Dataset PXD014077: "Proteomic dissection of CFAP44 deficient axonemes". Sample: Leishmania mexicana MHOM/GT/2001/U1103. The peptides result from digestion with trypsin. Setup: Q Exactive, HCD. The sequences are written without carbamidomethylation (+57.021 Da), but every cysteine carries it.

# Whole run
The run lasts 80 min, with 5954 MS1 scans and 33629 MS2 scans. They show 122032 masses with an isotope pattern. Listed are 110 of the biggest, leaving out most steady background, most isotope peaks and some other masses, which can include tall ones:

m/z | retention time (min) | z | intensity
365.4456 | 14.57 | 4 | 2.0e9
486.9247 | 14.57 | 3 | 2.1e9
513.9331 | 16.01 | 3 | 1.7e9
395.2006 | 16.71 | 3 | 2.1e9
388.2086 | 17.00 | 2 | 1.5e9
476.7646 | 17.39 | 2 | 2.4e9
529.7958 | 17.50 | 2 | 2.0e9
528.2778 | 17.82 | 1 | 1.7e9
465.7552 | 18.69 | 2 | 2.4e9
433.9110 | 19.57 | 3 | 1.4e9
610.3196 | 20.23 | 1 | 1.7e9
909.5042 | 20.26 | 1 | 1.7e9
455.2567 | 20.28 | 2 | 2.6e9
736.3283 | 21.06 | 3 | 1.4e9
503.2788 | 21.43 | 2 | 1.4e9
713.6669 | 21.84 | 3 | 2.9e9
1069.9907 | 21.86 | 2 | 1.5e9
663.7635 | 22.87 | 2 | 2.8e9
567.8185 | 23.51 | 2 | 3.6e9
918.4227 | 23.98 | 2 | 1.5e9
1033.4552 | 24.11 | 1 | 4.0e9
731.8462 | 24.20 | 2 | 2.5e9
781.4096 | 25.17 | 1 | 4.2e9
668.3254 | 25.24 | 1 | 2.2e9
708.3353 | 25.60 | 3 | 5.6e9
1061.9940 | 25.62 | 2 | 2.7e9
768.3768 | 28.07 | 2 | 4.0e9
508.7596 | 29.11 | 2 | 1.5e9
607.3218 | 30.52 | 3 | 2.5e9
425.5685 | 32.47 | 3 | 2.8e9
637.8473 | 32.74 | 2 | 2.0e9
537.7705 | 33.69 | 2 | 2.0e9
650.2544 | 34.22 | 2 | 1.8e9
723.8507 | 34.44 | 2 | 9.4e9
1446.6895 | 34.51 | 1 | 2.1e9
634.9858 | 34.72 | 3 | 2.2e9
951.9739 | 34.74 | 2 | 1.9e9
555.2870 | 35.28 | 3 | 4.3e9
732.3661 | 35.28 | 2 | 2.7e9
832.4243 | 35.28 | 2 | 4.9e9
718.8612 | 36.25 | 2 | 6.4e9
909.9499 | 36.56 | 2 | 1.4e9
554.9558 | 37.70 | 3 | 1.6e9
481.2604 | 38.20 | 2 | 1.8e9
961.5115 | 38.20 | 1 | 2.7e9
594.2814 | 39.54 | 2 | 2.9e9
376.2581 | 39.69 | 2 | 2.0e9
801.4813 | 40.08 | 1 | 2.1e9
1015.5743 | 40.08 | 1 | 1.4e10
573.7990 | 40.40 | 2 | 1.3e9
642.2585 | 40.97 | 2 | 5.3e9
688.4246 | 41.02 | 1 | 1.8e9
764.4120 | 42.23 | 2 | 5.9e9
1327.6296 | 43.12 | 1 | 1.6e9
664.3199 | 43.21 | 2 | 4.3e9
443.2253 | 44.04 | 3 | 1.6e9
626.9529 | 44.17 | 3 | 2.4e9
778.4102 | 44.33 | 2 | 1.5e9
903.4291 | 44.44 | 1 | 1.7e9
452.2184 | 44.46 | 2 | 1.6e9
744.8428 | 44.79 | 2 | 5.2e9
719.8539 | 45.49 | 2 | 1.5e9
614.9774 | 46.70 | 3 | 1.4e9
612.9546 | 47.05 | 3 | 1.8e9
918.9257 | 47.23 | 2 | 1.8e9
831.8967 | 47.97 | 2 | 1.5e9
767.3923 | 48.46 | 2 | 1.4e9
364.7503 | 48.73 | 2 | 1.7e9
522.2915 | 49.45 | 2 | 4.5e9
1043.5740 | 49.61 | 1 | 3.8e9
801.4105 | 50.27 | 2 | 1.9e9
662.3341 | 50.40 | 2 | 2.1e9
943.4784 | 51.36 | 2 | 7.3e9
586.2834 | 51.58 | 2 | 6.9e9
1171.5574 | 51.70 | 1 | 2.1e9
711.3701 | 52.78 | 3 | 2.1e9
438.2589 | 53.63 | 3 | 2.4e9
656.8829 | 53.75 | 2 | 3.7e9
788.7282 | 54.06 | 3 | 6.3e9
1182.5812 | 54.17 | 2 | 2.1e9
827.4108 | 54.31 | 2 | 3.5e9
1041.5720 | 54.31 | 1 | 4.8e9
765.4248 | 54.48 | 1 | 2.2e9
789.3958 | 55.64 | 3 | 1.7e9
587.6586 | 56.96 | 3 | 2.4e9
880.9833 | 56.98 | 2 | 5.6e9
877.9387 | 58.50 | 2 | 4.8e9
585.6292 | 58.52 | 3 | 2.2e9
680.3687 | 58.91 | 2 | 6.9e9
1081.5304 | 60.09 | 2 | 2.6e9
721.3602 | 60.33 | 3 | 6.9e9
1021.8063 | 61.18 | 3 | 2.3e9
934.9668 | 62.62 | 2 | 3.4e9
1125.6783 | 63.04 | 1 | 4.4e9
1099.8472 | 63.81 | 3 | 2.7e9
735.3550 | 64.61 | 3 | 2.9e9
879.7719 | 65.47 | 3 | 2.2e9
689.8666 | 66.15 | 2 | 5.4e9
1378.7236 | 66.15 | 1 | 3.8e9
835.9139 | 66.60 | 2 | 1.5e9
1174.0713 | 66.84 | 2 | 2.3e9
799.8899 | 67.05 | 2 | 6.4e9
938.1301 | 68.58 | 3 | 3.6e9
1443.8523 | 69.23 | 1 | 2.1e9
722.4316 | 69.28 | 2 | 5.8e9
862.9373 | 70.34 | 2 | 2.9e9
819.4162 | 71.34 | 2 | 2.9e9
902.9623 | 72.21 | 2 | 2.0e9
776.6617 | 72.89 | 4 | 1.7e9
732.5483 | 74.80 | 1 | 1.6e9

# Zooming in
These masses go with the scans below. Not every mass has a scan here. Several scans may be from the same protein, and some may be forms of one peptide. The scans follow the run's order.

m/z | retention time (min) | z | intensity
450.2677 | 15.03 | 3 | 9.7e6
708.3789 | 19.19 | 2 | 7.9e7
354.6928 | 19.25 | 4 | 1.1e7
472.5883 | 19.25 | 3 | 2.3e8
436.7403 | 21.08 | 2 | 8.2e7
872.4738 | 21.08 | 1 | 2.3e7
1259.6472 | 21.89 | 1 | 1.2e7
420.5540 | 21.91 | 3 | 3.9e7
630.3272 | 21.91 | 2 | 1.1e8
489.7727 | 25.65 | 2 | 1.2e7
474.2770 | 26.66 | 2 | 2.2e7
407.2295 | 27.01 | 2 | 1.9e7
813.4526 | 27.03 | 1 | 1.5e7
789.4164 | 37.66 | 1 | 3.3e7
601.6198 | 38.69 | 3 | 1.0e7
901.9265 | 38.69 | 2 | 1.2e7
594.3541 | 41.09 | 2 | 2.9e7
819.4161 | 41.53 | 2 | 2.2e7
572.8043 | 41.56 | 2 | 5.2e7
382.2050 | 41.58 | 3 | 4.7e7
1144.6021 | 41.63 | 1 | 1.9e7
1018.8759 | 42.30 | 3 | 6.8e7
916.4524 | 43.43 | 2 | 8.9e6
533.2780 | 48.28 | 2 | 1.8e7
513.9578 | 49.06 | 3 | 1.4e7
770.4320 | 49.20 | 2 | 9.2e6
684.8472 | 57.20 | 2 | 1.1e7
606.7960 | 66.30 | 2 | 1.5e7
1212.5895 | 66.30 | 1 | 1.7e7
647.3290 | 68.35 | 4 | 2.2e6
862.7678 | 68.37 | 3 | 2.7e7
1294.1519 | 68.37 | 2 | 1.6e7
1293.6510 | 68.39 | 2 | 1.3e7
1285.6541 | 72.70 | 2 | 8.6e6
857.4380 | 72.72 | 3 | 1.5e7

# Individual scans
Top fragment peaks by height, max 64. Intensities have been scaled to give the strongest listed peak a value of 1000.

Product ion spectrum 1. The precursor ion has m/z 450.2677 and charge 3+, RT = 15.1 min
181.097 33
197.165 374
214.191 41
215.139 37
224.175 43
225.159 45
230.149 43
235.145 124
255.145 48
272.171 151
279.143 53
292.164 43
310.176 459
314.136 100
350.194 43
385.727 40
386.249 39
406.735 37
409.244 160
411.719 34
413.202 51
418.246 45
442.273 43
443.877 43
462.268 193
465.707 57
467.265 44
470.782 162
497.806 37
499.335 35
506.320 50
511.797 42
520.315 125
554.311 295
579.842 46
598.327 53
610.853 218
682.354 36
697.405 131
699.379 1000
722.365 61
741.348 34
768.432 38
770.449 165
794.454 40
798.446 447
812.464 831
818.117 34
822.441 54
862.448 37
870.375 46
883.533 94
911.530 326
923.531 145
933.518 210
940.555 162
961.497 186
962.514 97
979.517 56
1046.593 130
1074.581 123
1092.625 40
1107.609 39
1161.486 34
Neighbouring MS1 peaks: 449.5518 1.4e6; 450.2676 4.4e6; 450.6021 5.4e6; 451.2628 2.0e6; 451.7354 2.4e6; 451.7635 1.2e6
Identified fragments:
214.19: a2
224.18: b2-H2O
225.16: b2-NH3
292.16: y2-H2O
310.18: y2
314.14: int PTD
386.25: int TKR
409.24: y3
413.20: int PTDV
462.27: b8-NH3++
470.78: b8++
499.34: int ITKR
511.80: b9-NH3++
520.32: b9++
554.31: y9++
610.85: y10++
722.37: y6
923.53: b8-NH3
940.56: b8
1107.61: y9
Putative IDs: {"KITKRPTDVYK": 0.90}
Source protein: 40S ribosomal protein S7 (LMXM_01_0410, E9AJC9)

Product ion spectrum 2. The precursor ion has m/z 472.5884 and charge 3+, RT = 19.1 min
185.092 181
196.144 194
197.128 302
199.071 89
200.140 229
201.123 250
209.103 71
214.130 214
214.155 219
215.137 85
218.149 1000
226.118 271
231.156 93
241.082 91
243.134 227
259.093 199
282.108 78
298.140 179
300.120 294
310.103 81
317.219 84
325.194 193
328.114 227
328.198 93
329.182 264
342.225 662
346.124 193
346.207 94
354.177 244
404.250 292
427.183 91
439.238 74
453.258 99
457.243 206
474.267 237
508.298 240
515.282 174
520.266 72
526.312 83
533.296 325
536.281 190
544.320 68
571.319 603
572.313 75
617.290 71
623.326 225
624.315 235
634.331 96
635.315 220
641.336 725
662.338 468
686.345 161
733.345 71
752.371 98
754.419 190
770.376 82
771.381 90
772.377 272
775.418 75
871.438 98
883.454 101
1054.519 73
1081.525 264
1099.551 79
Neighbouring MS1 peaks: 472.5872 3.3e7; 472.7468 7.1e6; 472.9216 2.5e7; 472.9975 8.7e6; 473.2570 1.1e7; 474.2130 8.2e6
Identified fragments:
185.09: int PS
200.14: y2-H2O
201.12: y2-NH3
214.13: b2
215.14: int LE-CO
218.15: y2
241.08: int EE-H2O
243.13: int LE
259.09: int EE
282.11: int PSD-H2O
300.12: int PSD
317.22: y3
325.19: b3-NH3
328.11: int EES-H2O
342.23: b3
346.12: int EES
404.25: y4
508.30: b5-H2O
515.28: y5-H2O
526.31: b5
533.30: y5
623.33: b6-H2O
624.32: b6-NH3
635.32: b12++
641.34: b6
662.34: y6
754.42: b7
775.42: y7
883.45: b8
1081.53: b10-H2O
1099.55: b10
Putative IDs: {"RGKPSDLEESVAK": 0.99}
Source protein: 40S ribosomal protein S7 (LMXM_01_0410, E9AJC9)

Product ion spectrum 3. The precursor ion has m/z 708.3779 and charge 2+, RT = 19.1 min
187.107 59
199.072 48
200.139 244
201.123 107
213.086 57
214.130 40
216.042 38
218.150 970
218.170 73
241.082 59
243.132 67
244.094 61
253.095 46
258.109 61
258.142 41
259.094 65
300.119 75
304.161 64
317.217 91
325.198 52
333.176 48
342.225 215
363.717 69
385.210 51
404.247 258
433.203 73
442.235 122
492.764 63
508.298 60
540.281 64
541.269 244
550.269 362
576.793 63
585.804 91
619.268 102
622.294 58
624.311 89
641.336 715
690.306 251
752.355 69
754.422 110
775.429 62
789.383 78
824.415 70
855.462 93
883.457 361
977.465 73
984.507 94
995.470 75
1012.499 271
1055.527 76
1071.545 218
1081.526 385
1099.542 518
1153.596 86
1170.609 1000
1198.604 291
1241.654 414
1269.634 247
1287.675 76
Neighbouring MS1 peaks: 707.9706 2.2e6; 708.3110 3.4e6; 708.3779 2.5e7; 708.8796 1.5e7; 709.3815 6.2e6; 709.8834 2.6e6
Same neutral mass as scan 2, at another charge and at about the same time. Shared peaks include scan 2's b6, b7, b8, b10, y2, y3, y4 and y7.
Identified fragments:
187.11: int SV
200.14: y2-H2O
201.12: y2-NH3
214.13: b2
218.15: y2
241.08: int EE-H2O
243.13: int LE
259.09: int EE
300.12: int PSD
317.22: y3
325.20: b3-NH3
342.23: b3
404.25: y4
442.24: b8++
508.30: b5-H2O
541.27: b10-H2O++
550.27: b10++
624.31: b6-NH3
641.34: b6
754.42: b7
775.43: y7
855.46: a8
883.46: b8
977.47: y9
984.51: a9
995.47: b9-NH3
1012.50: b9
1071.55: a10
1081.53: b10-H2O
1099.54: b10
1170.61: a11
1198.60: b11
1241.65: y12-H2O
1269.63: b12
Putative IDs: {"RGKPSDLEESVAK": 0.99}
Source protein: 40S ribosomal protein S7 (LMXM_01_0410, E9AJC9)

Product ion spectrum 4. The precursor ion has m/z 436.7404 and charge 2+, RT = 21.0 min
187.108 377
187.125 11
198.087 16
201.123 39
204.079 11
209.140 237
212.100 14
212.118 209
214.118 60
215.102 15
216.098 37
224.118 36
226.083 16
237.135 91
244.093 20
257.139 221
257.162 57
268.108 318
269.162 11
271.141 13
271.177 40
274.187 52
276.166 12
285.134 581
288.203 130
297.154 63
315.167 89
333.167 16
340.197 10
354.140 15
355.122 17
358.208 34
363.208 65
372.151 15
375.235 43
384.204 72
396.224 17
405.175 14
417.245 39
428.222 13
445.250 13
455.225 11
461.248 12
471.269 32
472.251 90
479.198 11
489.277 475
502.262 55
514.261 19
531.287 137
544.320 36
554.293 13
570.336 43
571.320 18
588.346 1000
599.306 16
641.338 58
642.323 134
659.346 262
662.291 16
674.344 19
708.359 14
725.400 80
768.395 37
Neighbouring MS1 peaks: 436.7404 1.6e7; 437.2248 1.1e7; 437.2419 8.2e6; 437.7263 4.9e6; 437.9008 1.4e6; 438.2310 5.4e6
Identified fragments:
198.09: int NT-H2O
201.12: int TV
209.14: int HV-CO
214.12: int VN
216.10: int NT
237.14: int HV
257.14: a2
257.16: y2-NH3
274.19: y2
285.13: b2
297.15: int VNT-H2O
315.17: int VNT
358.21: y3-NH3
363.21: y6++
375.24: y3
384.20: b3
428.22: p-NH3++
471.27: y4-H2O
472.25: y4-NH3
489.28: y4
570.34: y5-H2O
571.32: y5-NH3
588.35: y5
725.40: y6
Putative IDs: {"FHVNTVR": 0.99}
Source protein: 40S ribosomal protein S7 (LMXM_01_0410, E9AJC9)

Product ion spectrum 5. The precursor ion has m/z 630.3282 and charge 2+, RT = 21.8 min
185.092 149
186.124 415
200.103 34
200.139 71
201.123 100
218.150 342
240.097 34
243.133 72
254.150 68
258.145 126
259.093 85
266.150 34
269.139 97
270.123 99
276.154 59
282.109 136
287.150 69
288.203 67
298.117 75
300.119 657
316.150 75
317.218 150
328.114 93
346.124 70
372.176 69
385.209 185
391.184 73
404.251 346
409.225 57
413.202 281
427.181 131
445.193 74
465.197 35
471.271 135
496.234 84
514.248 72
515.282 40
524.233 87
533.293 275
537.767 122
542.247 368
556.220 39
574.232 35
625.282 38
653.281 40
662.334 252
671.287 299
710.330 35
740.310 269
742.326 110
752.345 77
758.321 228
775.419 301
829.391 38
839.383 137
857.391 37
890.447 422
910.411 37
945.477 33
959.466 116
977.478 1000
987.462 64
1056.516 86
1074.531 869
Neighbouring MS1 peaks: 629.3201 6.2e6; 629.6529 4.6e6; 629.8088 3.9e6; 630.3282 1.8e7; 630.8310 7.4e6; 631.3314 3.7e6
Relative to scan 3, the neutral mass is about 156.10 Da lighter. Shared peaks include that scan's y2, y3, y4, y7 and y9. Shifted by that mass: that scan's b3 to 186.12 (b2 here).
Identified fragments:
185.09: int PS
186.12: b2
200.14: y2-H2O
201.12: y2-NH3
218.15: y2
243.13: int LE
258.15: int SVA
259.09: int EE
266.15: b3-NH3
282.11: int PSD-H2O
300.12: int PSD
316.15: int SDL
317.22: y3
328.11: int EES-H2O
346.12: int EES
372.18: int LEE
404.25: y4
413.20: int PSDL
445.19: int SDLE
515.28: y5-H2O
533.29: y5
537.77: y10++
542.25: int PSDLE
662.33: y6
671.29: int PSDLEE
710.33: b7-NH3
775.42: y7
839.38: b8-NH3
890.45: y8
959.47: y9-H2O
977.48: y9
1056.52: y10-H2O
1074.53: y10
Putative IDs: {"GKPSDLEESVAK": 0.99}
Source protein: 40S ribosomal protein S7 (LMXM_01_0410, E9AJC9)

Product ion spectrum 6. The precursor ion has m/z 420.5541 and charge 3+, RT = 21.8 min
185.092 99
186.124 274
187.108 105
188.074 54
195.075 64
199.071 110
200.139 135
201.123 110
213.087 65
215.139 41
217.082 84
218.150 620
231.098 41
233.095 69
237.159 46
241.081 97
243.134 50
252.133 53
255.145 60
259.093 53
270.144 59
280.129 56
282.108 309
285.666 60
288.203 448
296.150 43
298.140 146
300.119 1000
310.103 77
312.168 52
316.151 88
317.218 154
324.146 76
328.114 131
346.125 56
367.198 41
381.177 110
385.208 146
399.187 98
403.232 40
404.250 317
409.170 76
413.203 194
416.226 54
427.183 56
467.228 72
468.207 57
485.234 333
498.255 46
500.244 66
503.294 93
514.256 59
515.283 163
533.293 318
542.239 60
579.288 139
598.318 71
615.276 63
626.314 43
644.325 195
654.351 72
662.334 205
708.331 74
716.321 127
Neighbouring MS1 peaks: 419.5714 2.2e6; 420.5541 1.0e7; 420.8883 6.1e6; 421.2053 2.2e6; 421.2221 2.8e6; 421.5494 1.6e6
Same neutral mass as scan 5, at another charge and at about the same time. Recurring here: scan 5's b2, y2, y3, y4, y5 and y6.
Identified fragments:
186.12: b2
200.14: y2-H2O
201.12: y2-NH3
218.15: y2
282.11: int PSD-H2O
298.14: int SDL-H2O
300.12: int PSD
316.15: int SDL
317.22: y3
328.11: int EES-H2O
346.13: int EES
404.25: y4
413.20: int PSDL
467.23: b5-H2O
468.21: b5-NH3
485.23: b5
515.28: y5-H2O
533.29: y5
598.32: b6
644.33: y6-H2O
662.33: y6
Putative IDs: {"GKPSDLEESVAK": 0.99}
Source protein: 40S ribosomal protein S7 (LMXM_01_0410, E9AJC9)

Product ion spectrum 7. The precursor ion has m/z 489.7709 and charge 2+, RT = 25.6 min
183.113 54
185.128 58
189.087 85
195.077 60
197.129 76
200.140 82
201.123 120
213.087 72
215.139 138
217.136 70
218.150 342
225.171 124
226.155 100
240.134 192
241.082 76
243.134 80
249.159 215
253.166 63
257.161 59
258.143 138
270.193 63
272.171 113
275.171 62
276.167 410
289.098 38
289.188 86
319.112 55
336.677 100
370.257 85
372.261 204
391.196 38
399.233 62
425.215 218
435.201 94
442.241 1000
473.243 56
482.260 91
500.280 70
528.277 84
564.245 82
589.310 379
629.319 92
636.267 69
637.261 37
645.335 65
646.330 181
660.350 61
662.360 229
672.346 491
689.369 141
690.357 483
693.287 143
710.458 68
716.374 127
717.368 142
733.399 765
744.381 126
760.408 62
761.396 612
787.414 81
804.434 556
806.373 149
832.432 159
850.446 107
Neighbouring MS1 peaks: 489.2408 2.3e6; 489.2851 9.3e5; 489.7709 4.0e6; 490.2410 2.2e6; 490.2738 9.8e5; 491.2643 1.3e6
Identified fragments:
200.14: y2-H2O
201.12: y2-NH3
218.15: y2
253.17: b2-NH3
270.19: b2
289.19: y3
336.68: b6-H2O++
391.20: int FTAA
425.22: b4-NH3
442.24: b4
589.31: b5
662.36: a6
672.35: b6-H2O
690.36: b6
733.40: a7
761.40: b7
804.43: a8
832.43: b8
Putative IDs: {"RLGDFTAAK": 0.99}
Source protein: 60S Ribosomal protein L36 (LMXM_21_0730, E9AV40)
Probable second peptide in the scan: YLEEKLEECQK [z=3] - y2 275.17, y3 435.20, y4 564.25, y5 693.29, y6 806.37

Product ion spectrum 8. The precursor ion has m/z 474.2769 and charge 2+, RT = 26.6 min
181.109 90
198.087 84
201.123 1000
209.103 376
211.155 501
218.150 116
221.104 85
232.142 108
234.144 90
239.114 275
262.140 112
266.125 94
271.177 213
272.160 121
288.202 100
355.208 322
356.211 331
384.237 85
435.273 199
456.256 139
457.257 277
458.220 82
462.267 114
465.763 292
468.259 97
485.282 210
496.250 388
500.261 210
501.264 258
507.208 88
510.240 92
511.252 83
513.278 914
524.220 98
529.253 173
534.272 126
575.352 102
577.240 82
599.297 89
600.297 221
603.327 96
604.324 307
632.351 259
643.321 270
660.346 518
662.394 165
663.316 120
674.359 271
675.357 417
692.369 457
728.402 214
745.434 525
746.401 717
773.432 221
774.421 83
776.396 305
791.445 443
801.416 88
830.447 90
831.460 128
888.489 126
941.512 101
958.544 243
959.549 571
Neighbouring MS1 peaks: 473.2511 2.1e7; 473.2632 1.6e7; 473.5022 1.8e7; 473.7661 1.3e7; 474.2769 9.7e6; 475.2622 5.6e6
Identified fragments:
271.18: y2-NH3
288.20: y2
384.24: b3
435.27: y3
465.76: p-NH3++
485.28: a4
496.25: b4-NH3
513.28: b4
632.35: a5
643.32: b5-NH3
660.35: b5
674.36: y5-H2O
675.36: y5-NH3
692.37: y5
745.43: a6
773.43: b6
774.42: y6-NH3
791.45: y6
Putative IDs: {"RVQEFLR": 0.99}
Source protein: 60S Ribosomal protein L36 (LMXM_21_0730, E9AV40)

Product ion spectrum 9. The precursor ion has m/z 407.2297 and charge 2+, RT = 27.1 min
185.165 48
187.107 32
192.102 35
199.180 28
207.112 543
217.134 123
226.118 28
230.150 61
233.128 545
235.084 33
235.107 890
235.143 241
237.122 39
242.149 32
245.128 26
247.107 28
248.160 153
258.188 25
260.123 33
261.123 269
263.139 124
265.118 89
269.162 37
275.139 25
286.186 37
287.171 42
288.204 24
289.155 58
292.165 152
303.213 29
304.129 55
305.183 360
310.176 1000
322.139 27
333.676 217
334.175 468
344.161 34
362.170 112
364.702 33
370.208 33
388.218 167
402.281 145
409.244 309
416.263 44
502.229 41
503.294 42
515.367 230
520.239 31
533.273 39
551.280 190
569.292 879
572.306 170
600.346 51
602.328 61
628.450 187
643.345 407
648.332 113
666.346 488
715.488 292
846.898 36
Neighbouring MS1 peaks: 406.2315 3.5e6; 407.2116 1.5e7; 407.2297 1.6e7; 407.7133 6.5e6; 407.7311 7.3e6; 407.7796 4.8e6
Identified fragments:
242.15: b3
292.17: y2-H2O
310.18: y2
409.24: y3
572.31: y4
643.35: y5
Putative IDs: {"AVAYVYK": 0.95}
Source protein: 40S ribosomal protein S7 (LMXM_01_0410, E9AJC9)

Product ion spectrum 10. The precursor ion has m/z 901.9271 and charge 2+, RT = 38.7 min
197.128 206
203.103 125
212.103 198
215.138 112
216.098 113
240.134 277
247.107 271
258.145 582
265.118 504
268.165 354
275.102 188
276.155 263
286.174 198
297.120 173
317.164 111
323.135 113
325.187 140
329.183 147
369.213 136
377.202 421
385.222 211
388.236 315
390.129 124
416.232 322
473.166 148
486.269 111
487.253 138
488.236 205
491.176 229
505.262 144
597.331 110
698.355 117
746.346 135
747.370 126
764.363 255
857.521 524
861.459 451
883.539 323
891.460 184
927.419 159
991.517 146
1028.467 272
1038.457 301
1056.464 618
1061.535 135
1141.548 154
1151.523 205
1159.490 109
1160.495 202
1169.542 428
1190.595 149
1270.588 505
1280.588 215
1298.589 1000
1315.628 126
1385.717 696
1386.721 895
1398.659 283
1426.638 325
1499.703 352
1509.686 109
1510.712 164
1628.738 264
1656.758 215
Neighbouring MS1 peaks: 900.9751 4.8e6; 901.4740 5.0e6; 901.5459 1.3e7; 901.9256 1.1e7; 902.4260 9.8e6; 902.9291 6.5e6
Identified fragments:
258.15: y2-H2O
265.12: a2
275.10: b2-H2O
276.16: y2
377.20: y3
390.13: b3-H2O
487.25: y4-H2O
488.24: y4-NH3
491.18: b4-H2O
505.26: y4
698.36: y11++
746.35: b6-H2O
747.37: y12-NH3++
764.36: b6
927.42: b7
1028.47: a8
1038.46: b8-H2O
1056.46: b8
1141.55: a9
1151.52: b9-H2O
1169.54: b9
1270.59: a10
1280.59: b10-H2O
1298.59: b10
1398.66: a11
1426.64: b11
1509.69: b12-H2O
1510.71: y12
1628.74: a13
1656.76: b13
Putative IDs: {"EYDTVRYELEQTEK": 0.99}
Source protein: BAR domain-containing protein (LMXM_27_1730, E9AZ74)

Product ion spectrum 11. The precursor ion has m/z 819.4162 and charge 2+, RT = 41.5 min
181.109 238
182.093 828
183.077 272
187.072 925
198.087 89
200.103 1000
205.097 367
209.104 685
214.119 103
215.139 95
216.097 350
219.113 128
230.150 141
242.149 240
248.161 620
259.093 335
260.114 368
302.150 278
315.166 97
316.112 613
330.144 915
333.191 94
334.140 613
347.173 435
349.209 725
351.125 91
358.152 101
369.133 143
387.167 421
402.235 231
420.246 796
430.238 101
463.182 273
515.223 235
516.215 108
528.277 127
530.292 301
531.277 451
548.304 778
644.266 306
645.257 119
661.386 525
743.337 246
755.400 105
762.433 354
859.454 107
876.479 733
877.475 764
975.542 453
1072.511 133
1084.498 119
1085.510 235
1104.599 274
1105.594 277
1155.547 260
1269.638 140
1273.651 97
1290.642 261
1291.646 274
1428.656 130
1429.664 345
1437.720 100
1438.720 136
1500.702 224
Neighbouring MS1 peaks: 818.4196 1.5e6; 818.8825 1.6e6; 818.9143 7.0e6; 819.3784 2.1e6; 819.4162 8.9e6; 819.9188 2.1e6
Identified fragments:
182.09: b2-H2O
183.08: b2-NH3
187.07: int GE
198.09: int NT-H2O
200.10: b2
205.10: int FG
214.12: int VN
215.14: int TL
216.10: int NT
219.11: int AF
230.15: y2-H2O
242.15: int LQ
248.16: y2
259.09: int EE
315.17: int VNT
316.11: int GEE
330.14: b3-NH3
334.14: int FGE
347.17: b3
349.21: y3
387.17: b4-NH3
402.24: y4-H2O
420.25: y4
463.18: int FGEE
515.22: b5-H2O
516.22: b5-NH3
530.29: y5-H2O
531.28: y5-NH3
548.30: y5
644.27: b6-H2O
645.26: b6-NH3
661.39: y6
743.34: b7-H2O
762.43: y7
859.45: y8-NH3
876.48: y8
877.48: y8 iso1
975.54: y9
1072.51: b10-NH3
1104.60: y10
1105.59: y10 iso1
1290.64: y12
1291.65: y12 iso1
1437.72: y13
1438.72: y13 iso1
Putative IDs: {"QAFGEEVNTLQATTK at M+1": 0.99}
Source protein: BAR domain-containing protein (LMXM_27_1730, E9AZ74)

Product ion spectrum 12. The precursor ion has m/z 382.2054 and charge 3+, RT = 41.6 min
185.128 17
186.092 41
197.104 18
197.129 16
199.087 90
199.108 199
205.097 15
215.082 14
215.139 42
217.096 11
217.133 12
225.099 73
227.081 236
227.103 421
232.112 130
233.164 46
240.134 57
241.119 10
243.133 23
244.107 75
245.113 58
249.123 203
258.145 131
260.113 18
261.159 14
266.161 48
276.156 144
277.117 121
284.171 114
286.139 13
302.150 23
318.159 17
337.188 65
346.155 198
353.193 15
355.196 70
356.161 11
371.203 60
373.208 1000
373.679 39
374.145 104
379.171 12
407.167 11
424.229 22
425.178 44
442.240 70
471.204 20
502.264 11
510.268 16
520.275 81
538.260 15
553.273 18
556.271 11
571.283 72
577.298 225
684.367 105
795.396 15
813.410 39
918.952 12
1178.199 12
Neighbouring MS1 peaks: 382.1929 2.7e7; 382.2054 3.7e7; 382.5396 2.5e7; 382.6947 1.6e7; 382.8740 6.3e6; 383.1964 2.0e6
Identified fragments:
185.13: b2
266.16: y2-H2O
284.17: y2
353.19: y3-H2O
371.20: y3
424.23: y4-H2O
442.24: y4
553.27: y5-H2O
571.28: y5
684.37: y6
795.40: y7-H2O
813.41: y7
Putative IDs: {"ALFELEASHK": 0.90}
Source protein: 40S ribosomal protein S7 (LMXM_01_0410, E9AJC9)

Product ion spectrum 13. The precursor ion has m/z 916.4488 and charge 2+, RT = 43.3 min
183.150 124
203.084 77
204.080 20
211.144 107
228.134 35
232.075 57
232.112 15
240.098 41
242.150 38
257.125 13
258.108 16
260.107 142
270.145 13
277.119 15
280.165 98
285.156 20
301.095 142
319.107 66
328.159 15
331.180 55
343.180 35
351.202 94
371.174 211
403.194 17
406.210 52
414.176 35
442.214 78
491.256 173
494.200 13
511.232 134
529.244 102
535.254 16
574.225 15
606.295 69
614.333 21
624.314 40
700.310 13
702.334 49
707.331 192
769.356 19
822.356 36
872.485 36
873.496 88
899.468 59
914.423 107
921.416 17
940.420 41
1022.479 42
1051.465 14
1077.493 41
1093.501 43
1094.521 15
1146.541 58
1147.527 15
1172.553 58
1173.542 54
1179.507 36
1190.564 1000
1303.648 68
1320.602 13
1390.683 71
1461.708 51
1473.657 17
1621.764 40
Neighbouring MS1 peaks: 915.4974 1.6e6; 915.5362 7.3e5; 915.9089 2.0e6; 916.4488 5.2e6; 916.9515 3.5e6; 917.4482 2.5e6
Identified fragments:
183.15: a2
204.08: int CA-CO
211.14: b2
232.08: int CA
270.15: int PAT
301.10: int CAS-H2O
319.11: int CAS
343.18: a3
371.17: b3
442.21: b4
491.26: y4
511.23: b5-H2O
529.24: b5
624.31: b6-H2O
707.33: y6
822.36: y7
921.42: y8
1022.48: y9
1093.50: y10
1172.55: y11-H2O
1173.54: y11-NH3
1190.56: y11
1303.65: y12
1390.68: y13
1461.71: y14
1621.76: y15
Putative IDs: {"PLCASIPATVDTDTNTR": 0.99}
Source protein: BAR domain-containing protein (LMXM_27_1730, E9AZ74)

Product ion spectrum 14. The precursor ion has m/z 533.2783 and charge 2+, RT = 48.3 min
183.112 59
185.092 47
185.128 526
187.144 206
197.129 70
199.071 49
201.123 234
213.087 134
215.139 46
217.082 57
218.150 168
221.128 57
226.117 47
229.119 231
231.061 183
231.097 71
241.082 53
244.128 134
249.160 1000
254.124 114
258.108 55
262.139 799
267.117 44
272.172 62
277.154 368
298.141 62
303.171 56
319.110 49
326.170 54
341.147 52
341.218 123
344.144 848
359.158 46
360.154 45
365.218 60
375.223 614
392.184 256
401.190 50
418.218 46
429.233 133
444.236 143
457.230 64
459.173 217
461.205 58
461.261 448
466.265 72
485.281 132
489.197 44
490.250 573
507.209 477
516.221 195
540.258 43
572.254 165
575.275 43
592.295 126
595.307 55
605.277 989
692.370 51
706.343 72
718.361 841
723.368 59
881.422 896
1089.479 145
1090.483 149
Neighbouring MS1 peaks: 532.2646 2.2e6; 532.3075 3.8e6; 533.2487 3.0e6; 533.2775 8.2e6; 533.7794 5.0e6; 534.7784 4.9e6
Identified fragments:
185.13: b2
201.12: int LD-CO
229.12: int LD
231.06: int DD
244.13: y2-H2O
249.16: int LY-CO
262.14: y2
277.15: int LY
344.14: int LDD
375.22: y3
392.18: int YLD
457.23: int LDDL
459.17: int DDLD
490.25: y4
507.21: int YLDD
605.28: y5
718.36: y6
881.42: y7
Putative IDs: {"ALYLDDLDK": 0.99}
Source protein: BAR domain-containing protein (LMXM_27_1730, E9AZ74)

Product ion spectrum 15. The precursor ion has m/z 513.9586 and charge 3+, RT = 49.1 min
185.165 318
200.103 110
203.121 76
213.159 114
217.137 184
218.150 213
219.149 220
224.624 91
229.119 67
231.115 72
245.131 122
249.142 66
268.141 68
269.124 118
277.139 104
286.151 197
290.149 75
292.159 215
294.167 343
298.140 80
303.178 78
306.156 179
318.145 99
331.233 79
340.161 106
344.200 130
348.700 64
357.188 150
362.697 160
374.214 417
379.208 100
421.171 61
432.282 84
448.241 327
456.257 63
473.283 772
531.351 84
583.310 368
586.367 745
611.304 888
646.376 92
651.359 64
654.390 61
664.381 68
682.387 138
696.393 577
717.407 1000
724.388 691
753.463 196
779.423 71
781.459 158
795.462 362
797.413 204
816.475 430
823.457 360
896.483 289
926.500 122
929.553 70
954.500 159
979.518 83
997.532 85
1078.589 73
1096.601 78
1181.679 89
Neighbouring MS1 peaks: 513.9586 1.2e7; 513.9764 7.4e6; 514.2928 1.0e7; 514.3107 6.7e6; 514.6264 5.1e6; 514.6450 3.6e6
Identified fragments:
200.10: int AQ
203.12: int VM-CO
217.14: int ML-CO
224.62: b4++
231.12: int VM
245.13: int ML
277.14: b2-NH3
286.15: y2-NH3
294.17: b2
303.18: y2
306.16: b5++
318.15: int PGY
344.20: int LVM
357.19: y3-NH3
362.70: b6++
374.21: y3
448.24: b4
456.26: y4-NH3
473.28: y4
583.31: a5
586.37: y5
611.30: b5
696.39: a6
717.41: y6
724.39: b6
795.46: a7
816.48: y7
823.46: b7
926.50: a8
929.55: y8
954.50: b8
Putative IDs: {"RHPGYLVMLVAQR": 0.99}
Source protein: 40S ribosomal protein S7 (LMXM_01_0410, E9AJC9)
Probable second peptide in the scan: IVERPSVLDVTLAK [z=3] - b2 213.16, y2 218.15, y3 331.23, y4 432.28, y5 531.35, y6 646.38, b6 682.39, b7 781.46

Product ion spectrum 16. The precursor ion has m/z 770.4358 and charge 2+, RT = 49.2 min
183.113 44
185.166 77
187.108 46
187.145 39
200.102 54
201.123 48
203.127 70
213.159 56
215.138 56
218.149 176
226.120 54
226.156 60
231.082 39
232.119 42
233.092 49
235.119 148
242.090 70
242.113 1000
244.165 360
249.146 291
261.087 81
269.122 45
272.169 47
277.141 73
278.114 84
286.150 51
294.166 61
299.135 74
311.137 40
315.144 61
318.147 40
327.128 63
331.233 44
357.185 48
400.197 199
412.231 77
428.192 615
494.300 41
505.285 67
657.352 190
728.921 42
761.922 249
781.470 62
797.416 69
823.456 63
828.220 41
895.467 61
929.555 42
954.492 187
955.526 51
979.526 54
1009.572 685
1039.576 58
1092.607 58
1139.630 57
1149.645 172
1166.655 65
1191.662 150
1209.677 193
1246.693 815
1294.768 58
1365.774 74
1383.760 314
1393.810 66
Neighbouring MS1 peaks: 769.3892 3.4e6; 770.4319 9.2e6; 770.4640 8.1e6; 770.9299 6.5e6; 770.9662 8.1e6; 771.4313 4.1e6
The same neutral mass as scan 15, in a different charge state and at about the same time. Shared peaks include scan 15's b2, b7, b8 and y8.
Identified fragments:
277.14: b2-NH3
286.15: y2-NH3
294.17: b2
357.19: y3-NH3
412.23: b7++
761.92: p-NH3++
823.46: b7
929.56: y8
954.49: b8
1092.61: y9
1149.65: y10
1166.66: b10
1246.69: y11
1383.76: y12
Putative IDs: {"RHPGYLVMLVAQR": 0.99}
Source protein: 40S ribosomal protein S7 (LMXM_01_0410, E9AJC9)

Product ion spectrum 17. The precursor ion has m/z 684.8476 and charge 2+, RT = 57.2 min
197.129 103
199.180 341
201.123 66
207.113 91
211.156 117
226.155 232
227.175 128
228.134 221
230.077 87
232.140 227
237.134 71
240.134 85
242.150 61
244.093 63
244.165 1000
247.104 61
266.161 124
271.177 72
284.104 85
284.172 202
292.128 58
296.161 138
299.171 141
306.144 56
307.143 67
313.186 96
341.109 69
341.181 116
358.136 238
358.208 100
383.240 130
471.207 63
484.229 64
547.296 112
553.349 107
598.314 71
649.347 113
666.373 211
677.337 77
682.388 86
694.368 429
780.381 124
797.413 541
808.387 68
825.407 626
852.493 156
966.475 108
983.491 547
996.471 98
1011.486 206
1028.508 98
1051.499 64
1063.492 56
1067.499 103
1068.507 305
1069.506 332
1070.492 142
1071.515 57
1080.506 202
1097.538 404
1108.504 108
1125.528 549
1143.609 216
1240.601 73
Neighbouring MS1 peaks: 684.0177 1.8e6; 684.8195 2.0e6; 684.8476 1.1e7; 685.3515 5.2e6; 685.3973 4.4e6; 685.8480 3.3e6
Identified fragments:
226.16: y2-H2O
244.17: y2
292.13: int SFG
341.18: y3-NH3
358.21: y3
547.30: b5
666.37: a6
677.34: b6-NH3
694.37: b6
797.41: a7
808.39: b7-NH3
825.41: b7
983.49: a8
1011.49: b8
1097.54: a9
1108.50: b9-NH3
1125.53: b9
Putative IDs: {"RVSFGFMWNPK": 0.99}
Source protein: 40S ribosomal protein S7 (LMXM_01_0410, E9AJC9)

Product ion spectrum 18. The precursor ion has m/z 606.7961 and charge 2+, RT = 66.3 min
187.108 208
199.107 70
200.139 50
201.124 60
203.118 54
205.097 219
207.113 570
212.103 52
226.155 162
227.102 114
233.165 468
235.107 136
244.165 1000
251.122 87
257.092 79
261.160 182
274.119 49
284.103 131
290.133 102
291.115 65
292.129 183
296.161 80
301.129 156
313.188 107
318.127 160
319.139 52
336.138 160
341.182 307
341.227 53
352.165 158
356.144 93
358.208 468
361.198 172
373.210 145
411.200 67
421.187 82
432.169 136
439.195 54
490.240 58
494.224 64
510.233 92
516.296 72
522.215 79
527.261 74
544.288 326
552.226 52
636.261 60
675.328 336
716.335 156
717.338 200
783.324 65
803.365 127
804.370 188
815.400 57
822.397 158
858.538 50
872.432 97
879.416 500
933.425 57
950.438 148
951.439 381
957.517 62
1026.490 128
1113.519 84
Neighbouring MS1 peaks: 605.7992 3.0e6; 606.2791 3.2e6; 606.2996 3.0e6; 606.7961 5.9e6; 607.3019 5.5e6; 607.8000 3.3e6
Identified fragments:
187.11: b2
226.16: y2-H2O
244.17: y2
274.12: int SFG-H2O
292.13: int SFG
336.14: int GFM
341.18: y3-NH3
352.17: int FGF
358.21: y3
432.17: int MWN
439.20: int SFGF
522.22: int GFMW
527.26: y4-NH3
544.29: y4
675.33: y5
822.40: y6
879.42: y7
1026.49: y8
1113.52: y9
Putative IDs: {"VSFGFMWNPK": 0.99}
Source protein: 40S ribosomal protein S7 (LMXM_01_0410, E9AJC9)

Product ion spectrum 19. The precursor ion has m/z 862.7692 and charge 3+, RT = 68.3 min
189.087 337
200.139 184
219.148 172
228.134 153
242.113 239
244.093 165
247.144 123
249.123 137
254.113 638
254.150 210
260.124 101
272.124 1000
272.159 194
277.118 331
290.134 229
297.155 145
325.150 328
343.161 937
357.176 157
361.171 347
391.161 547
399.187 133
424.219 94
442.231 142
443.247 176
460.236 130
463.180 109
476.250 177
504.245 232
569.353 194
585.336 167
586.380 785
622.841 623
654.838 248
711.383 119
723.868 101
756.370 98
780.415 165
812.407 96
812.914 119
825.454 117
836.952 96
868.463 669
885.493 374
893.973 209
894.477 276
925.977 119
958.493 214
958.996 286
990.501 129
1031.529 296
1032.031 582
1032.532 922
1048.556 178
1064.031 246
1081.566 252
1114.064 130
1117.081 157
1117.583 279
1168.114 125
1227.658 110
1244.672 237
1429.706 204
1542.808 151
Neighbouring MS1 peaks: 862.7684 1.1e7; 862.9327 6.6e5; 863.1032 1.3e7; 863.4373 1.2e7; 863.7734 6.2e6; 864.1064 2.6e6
Identified fragments:
189.09: b2
242.11: int STA-H2O
254.15: int TAV-H2O
260.12: int STA
272.12: b3-H2O
272.16: int TAV
290.13: b3
343.16: b4-H2O
357.18: int ENI
361.17: b4
391.16: int FEN
399.19: int PSDV
442.23: b5-H2O
443.25: y8++
460.24: b5
463.18: int YPSD
504.25: int FENI
569.35: y5-NH3
586.38: y5
622.84: y11-CH4SO++
654.84: y11++
780.42: y14-CH4SO++
812.41: y14++
812.91: y14++ iso1
868.46: y8-NH3
885.49: y8
893.97: y16-CH4SO++
894.48: y16-CH4SO++ iso1
925.98: y16++
958.49: y17-CH4SO++
959.00: y17-CH4SO++ iso1
990.50: y17++
1031.53: y9-NH3
1032.03: y18-CH4SO++
1032.53: y18-CH4SO++ iso1
1048.56: y9
1064.03: y18++
1244.67: y11-CH4SO
Putative IDs: {"TSTAVFENILSDM(+15.99)IYPSDVVGRR": 0.99}
Source protein: 40S ribosomal protein S7 (LMXM_01_0410, E9AJC9)

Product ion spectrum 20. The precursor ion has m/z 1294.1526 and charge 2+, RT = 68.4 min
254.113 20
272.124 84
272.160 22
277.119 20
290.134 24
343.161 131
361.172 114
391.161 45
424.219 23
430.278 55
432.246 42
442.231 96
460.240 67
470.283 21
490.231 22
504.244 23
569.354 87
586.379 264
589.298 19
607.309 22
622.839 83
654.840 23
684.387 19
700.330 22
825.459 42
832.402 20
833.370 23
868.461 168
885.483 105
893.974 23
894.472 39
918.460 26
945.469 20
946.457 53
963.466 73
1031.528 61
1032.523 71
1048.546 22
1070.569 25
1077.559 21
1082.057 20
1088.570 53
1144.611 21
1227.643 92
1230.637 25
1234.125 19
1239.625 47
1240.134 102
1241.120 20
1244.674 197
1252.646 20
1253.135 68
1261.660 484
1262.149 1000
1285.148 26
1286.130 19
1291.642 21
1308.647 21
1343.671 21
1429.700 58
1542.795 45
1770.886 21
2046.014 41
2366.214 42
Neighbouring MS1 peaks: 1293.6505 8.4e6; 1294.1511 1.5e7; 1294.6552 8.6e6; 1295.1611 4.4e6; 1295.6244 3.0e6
Identified fragments:
272.12: b3-H2O
272.16: int TAV
290.13: b3
343.16: b4-H2O
361.17: b4
391.16: int FEN
432.25: a5
442.23: b5-H2O
460.24: b5
470.28: y4-NH3
490.23: int VFEN
504.24: int FENI
569.35: y5-NH3
586.38: y5
589.30: b6-H2O
607.31: b6
622.84: y11-CH4SO++
654.84: y11++
684.39: y6-NH3
833.37: b8-NH3
868.46: y8-NH3
885.48: y8
945.47: b9-H2O
946.46: b9-NH3
963.47: b9
1031.53: y9-NH3
1032.52: y9-NH3 iso1
1048.55: y9
1144.61: y10-NH3
1234.13: y22-H2O++
1244.67: y11-CH4SO
1285.15: p-NH3++
1291.64: y11-NH3
Putative IDs: {"TSTAVFENILSDM(+15.99)IYPSDVVGRR at M+1": 0.90}
Source protein: 40S ribosomal protein S7 (LMXM_01_0410, E9AJC9)

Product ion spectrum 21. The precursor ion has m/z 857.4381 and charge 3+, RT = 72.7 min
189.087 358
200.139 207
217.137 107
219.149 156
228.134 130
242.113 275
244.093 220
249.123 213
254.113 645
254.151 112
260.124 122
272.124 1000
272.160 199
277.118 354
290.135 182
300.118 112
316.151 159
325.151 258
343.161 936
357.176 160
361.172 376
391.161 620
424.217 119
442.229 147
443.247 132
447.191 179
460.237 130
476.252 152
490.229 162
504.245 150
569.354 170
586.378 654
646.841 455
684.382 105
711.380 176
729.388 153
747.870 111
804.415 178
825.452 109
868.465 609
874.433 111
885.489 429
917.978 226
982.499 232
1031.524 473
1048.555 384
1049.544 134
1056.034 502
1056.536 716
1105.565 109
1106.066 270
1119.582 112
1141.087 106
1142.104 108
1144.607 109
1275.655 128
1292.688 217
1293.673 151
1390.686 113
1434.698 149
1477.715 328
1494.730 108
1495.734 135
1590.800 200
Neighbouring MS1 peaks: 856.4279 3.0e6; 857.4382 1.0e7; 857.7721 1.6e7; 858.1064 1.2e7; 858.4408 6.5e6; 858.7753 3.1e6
Against scan 19, the neutral mass is about 15.99 Da lighter. The peaks in common include scan 19's b2, b3, b4, b5, y5, y8, y8++ and y9. Shifted by that mass, divided by the ion's charge: that scan's y11++ to 646.84, y14++ to 804.42, y16++ to 917.98, y17++ to 982.50, y18++ to 1056.03.
Identified fragments:
189.09: b2
200.14: int NI-CO
228.13: int NI
242.11: int STA-H2O
244.09: int EN
249.12: int FE-CO
254.15: int TAV-H2O
260.12: int STA
272.12: b3-H2O
272.16: int TAV
277.12: int FE
290.14: b3
300.12: int PSD
316.15: int LSD
343.16: b4-H2O
357.18: int ENI
361.17: b4
391.16: int FEN
442.23: b5-H2O
443.25: y8++
447.19: int LSDM
460.24: b5
490.23: int VFEN
504.25: int FENI
569.35: y5-NH3
586.38: y5
646.84: y11++
684.38: y6-NH3
747.87: y13++
804.42: y14++
868.47: y8-NH3
885.49: y8
917.98: y16++
982.50: y17++
1031.52: y9-NH3
1048.56: y9
1056.03: y18++
1056.54: y18++ iso1
1105.57: y19++
1106.07: y19++ iso1
1141.09: y20++
1144.61: y10-NH3
1275.66: y11-NH3
1292.69: y11
1390.69: y12-NH3
1477.72: y13-NH3
1494.73: y13
1495.73: y13 iso1
1590.80: y14-NH3
Putative IDs: {"TSTAVFENILSDMIYPSDVVGRR": 0.99}
Source protein: 40S ribosomal protein S7 (LMXM_01_0410, E9AJC9)

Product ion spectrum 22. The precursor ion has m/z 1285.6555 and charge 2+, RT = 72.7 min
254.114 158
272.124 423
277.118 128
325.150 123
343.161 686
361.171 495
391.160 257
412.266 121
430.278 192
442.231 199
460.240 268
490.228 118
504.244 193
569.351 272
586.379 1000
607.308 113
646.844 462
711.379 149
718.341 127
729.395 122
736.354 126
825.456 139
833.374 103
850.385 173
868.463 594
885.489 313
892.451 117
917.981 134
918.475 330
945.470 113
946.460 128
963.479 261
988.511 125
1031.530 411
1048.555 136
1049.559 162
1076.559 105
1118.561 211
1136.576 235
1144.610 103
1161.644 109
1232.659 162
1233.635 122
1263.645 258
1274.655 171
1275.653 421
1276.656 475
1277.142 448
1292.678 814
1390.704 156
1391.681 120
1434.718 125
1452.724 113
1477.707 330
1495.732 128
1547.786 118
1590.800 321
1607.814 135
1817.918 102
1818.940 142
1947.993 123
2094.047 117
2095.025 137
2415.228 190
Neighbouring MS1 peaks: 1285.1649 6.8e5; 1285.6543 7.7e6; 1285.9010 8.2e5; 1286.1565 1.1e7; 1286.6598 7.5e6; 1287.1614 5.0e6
Same neutral mass as scan 21, at another charge and at about the same time. Recurring here: that scan's b4, b5, y5, y8, y9, y11, y11++ and y16++.
Identified fragments:
272.12: b3-H2O
277.12: int FE
343.16: b4-H2O
361.17: b4
391.16: int FEN
412.27: int VVGR
442.23: b5-H2O
460.24: b5
490.23: int VFEN
504.24: int FENI
569.35: y5-NH3
586.38: y5
607.31: b6
646.84: y11++
718.34: b7-H2O
736.35: b7
833.37: b8-NH3
868.46: y8-NH3
885.49: y8
917.98: y16++
945.47: b9-H2O
946.46: b9-NH3
963.48: b9
1031.53: y9-NH3
1048.56: y9
1049.56: y9 iso1
1076.56: b10
1144.61: y10-NH3
1161.64: y10
1274.66: y11-H2O
1275.65: y11-NH3
1276.66: p-H2O++
1277.14: p-NH3++
1292.68: y11
1477.71: y13-NH3
1590.80: y14-NH3
1607.81: y14
1817.92: y16-NH3
2094.05: y18-NH3
Putative IDs: {"TSTAVFENILSDMIYPSDVVGRR": 0.99}
Source protein: 40S ribosomal protein S7 (LMXM_01_0410, E9AJC9)

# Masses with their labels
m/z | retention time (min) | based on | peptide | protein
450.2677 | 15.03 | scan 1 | KITKRPTDVYK | 40S ribosomal protein S7 (E9AJC9)
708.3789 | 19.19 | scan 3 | RGKPSDLEESVAK | 40S ribosomal protein S7 (E9AJC9)
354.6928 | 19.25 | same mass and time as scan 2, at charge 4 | RGKPSDLEESVAK | 40S ribosomal protein S7 (E9AJC9)
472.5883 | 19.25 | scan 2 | RGKPSDLEESVAK | 40S ribosomal protein S7 (E9AJC9)
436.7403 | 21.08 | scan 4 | FHVNTVR | 40S ribosomal protein S7 (E9AJC9)
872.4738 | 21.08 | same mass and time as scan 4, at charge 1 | FHVNTVR | 40S ribosomal protein S7 (E9AJC9)
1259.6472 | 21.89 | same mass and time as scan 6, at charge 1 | GKPSDLEESVAK | 40S ribosomal protein S7 (E9AJC9)
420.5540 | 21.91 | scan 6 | GKPSDLEESVAK | 40S ribosomal protein S7 (E9AJC9)
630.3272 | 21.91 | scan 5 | GKPSDLEESVAK | 40S ribosomal protein S7 (E9AJC9)
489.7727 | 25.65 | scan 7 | RLGDFTAAK | 60S Ribosomal protein L36 (E9AV40)
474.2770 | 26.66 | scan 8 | RVQEFLR | 60S Ribosomal protein L36 (E9AV40)
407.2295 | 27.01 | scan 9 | AVAYVYK | 40S ribosomal protein S7 (E9AJC9)
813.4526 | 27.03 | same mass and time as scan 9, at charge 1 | AVAYVYK | 40S ribosomal protein S7 (E9AJC9)
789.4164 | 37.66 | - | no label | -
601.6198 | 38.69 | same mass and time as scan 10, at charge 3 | EYDTVRYELEQTEK | BAR domain-containing protein (E9AZ74)
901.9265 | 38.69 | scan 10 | EYDTVRYELEQTEK | BAR domain-containing protein (E9AZ74)
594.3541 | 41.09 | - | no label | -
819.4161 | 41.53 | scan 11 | QAFGEEVNTLQATTK at M+1 | BAR domain-containing protein (E9AZ74)
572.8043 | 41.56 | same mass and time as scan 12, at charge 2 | ALFELEASHK | 40S ribosomal protein S7 (E9AJC9)
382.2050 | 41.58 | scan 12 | ALFELEASHK | 40S ribosomal protein S7 (E9AJC9)
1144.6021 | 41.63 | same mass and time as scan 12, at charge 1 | ALFELEASHK | 40S ribosomal protein S7 (E9AJC9)
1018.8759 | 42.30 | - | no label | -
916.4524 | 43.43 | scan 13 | PLCASIPATVDTDTNTR | BAR domain-containing protein (E9AZ74)
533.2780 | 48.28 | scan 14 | ALYLDDLDK | BAR domain-containing protein (E9AZ74)
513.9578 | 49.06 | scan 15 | RHPGYLVMLVAQR | 40S ribosomal protein S7 (E9AJC9)
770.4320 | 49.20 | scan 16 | RHPGYLVMLVAQR | 40S ribosomal protein S7 (E9AJC9)
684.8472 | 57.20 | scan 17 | RVSFGFMWNPK | 40S ribosomal protein S7 (E9AJC9)
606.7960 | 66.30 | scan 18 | VSFGFMWNPK | 40S ribosomal protein S7 (E9AJC9)
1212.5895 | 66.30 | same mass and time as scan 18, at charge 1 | VSFGFMWNPK | 40S ribosomal protein S7 (E9AJC9)
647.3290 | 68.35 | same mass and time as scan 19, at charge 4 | TSTAVFENILSDM(+15.99)IYPSDVVGRR | 40S ribosomal protein S7 (E9AJC9)
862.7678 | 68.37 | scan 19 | TSTAVFENILSDM(+15.99)IYPSDVVGRR | 40S ribosomal protein S7 (E9AJC9)
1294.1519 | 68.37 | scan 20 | TSTAVFENILSDM(+15.99)IYPSDVVGRR at M+1 | 40S ribosomal protein S7 (E9AJC9)
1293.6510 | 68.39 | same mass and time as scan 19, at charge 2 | TSTAVFENILSDM(+15.99)IYPSDVVGRR | 40S ribosomal protein S7 (E9AJC9)
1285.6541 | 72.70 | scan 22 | TSTAVFENILSDMIYPSDVVGRR | 40S ribosomal protein S7 (E9AJC9)
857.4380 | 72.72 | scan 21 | TSTAVFENILSDMIYPSDVVGRR | 40S ribosomal protein S7 (E9AJC9)

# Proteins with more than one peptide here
- Scans 1, 2, 3, 4, 5, 6, 9, 12, 15, 16, 17, 18, 19, 20, 21 and 22: 10 peptides of 40S ribosomal protein S7 (LMXM_01_0410, E9AJC9). These scans cover residues 13-35, 44-50, 88-111, 120-142, 171-177 and 183-193 of its 200 residues.
- Scans 7 and 8: 2 peptides of 60S Ribosomal protein L36 (LMXM_21_0730, E9AV40). These scans cover residues 59-65 and 79-87 of its 105 residues.
- Scans 10, 11, 13 and 14: 4 peptides of BAR domain-containing protein (LMXM_27_1730, E9AZ74). These scans cover residues 2-27, 126-139 and 173-187 of its 340 residues.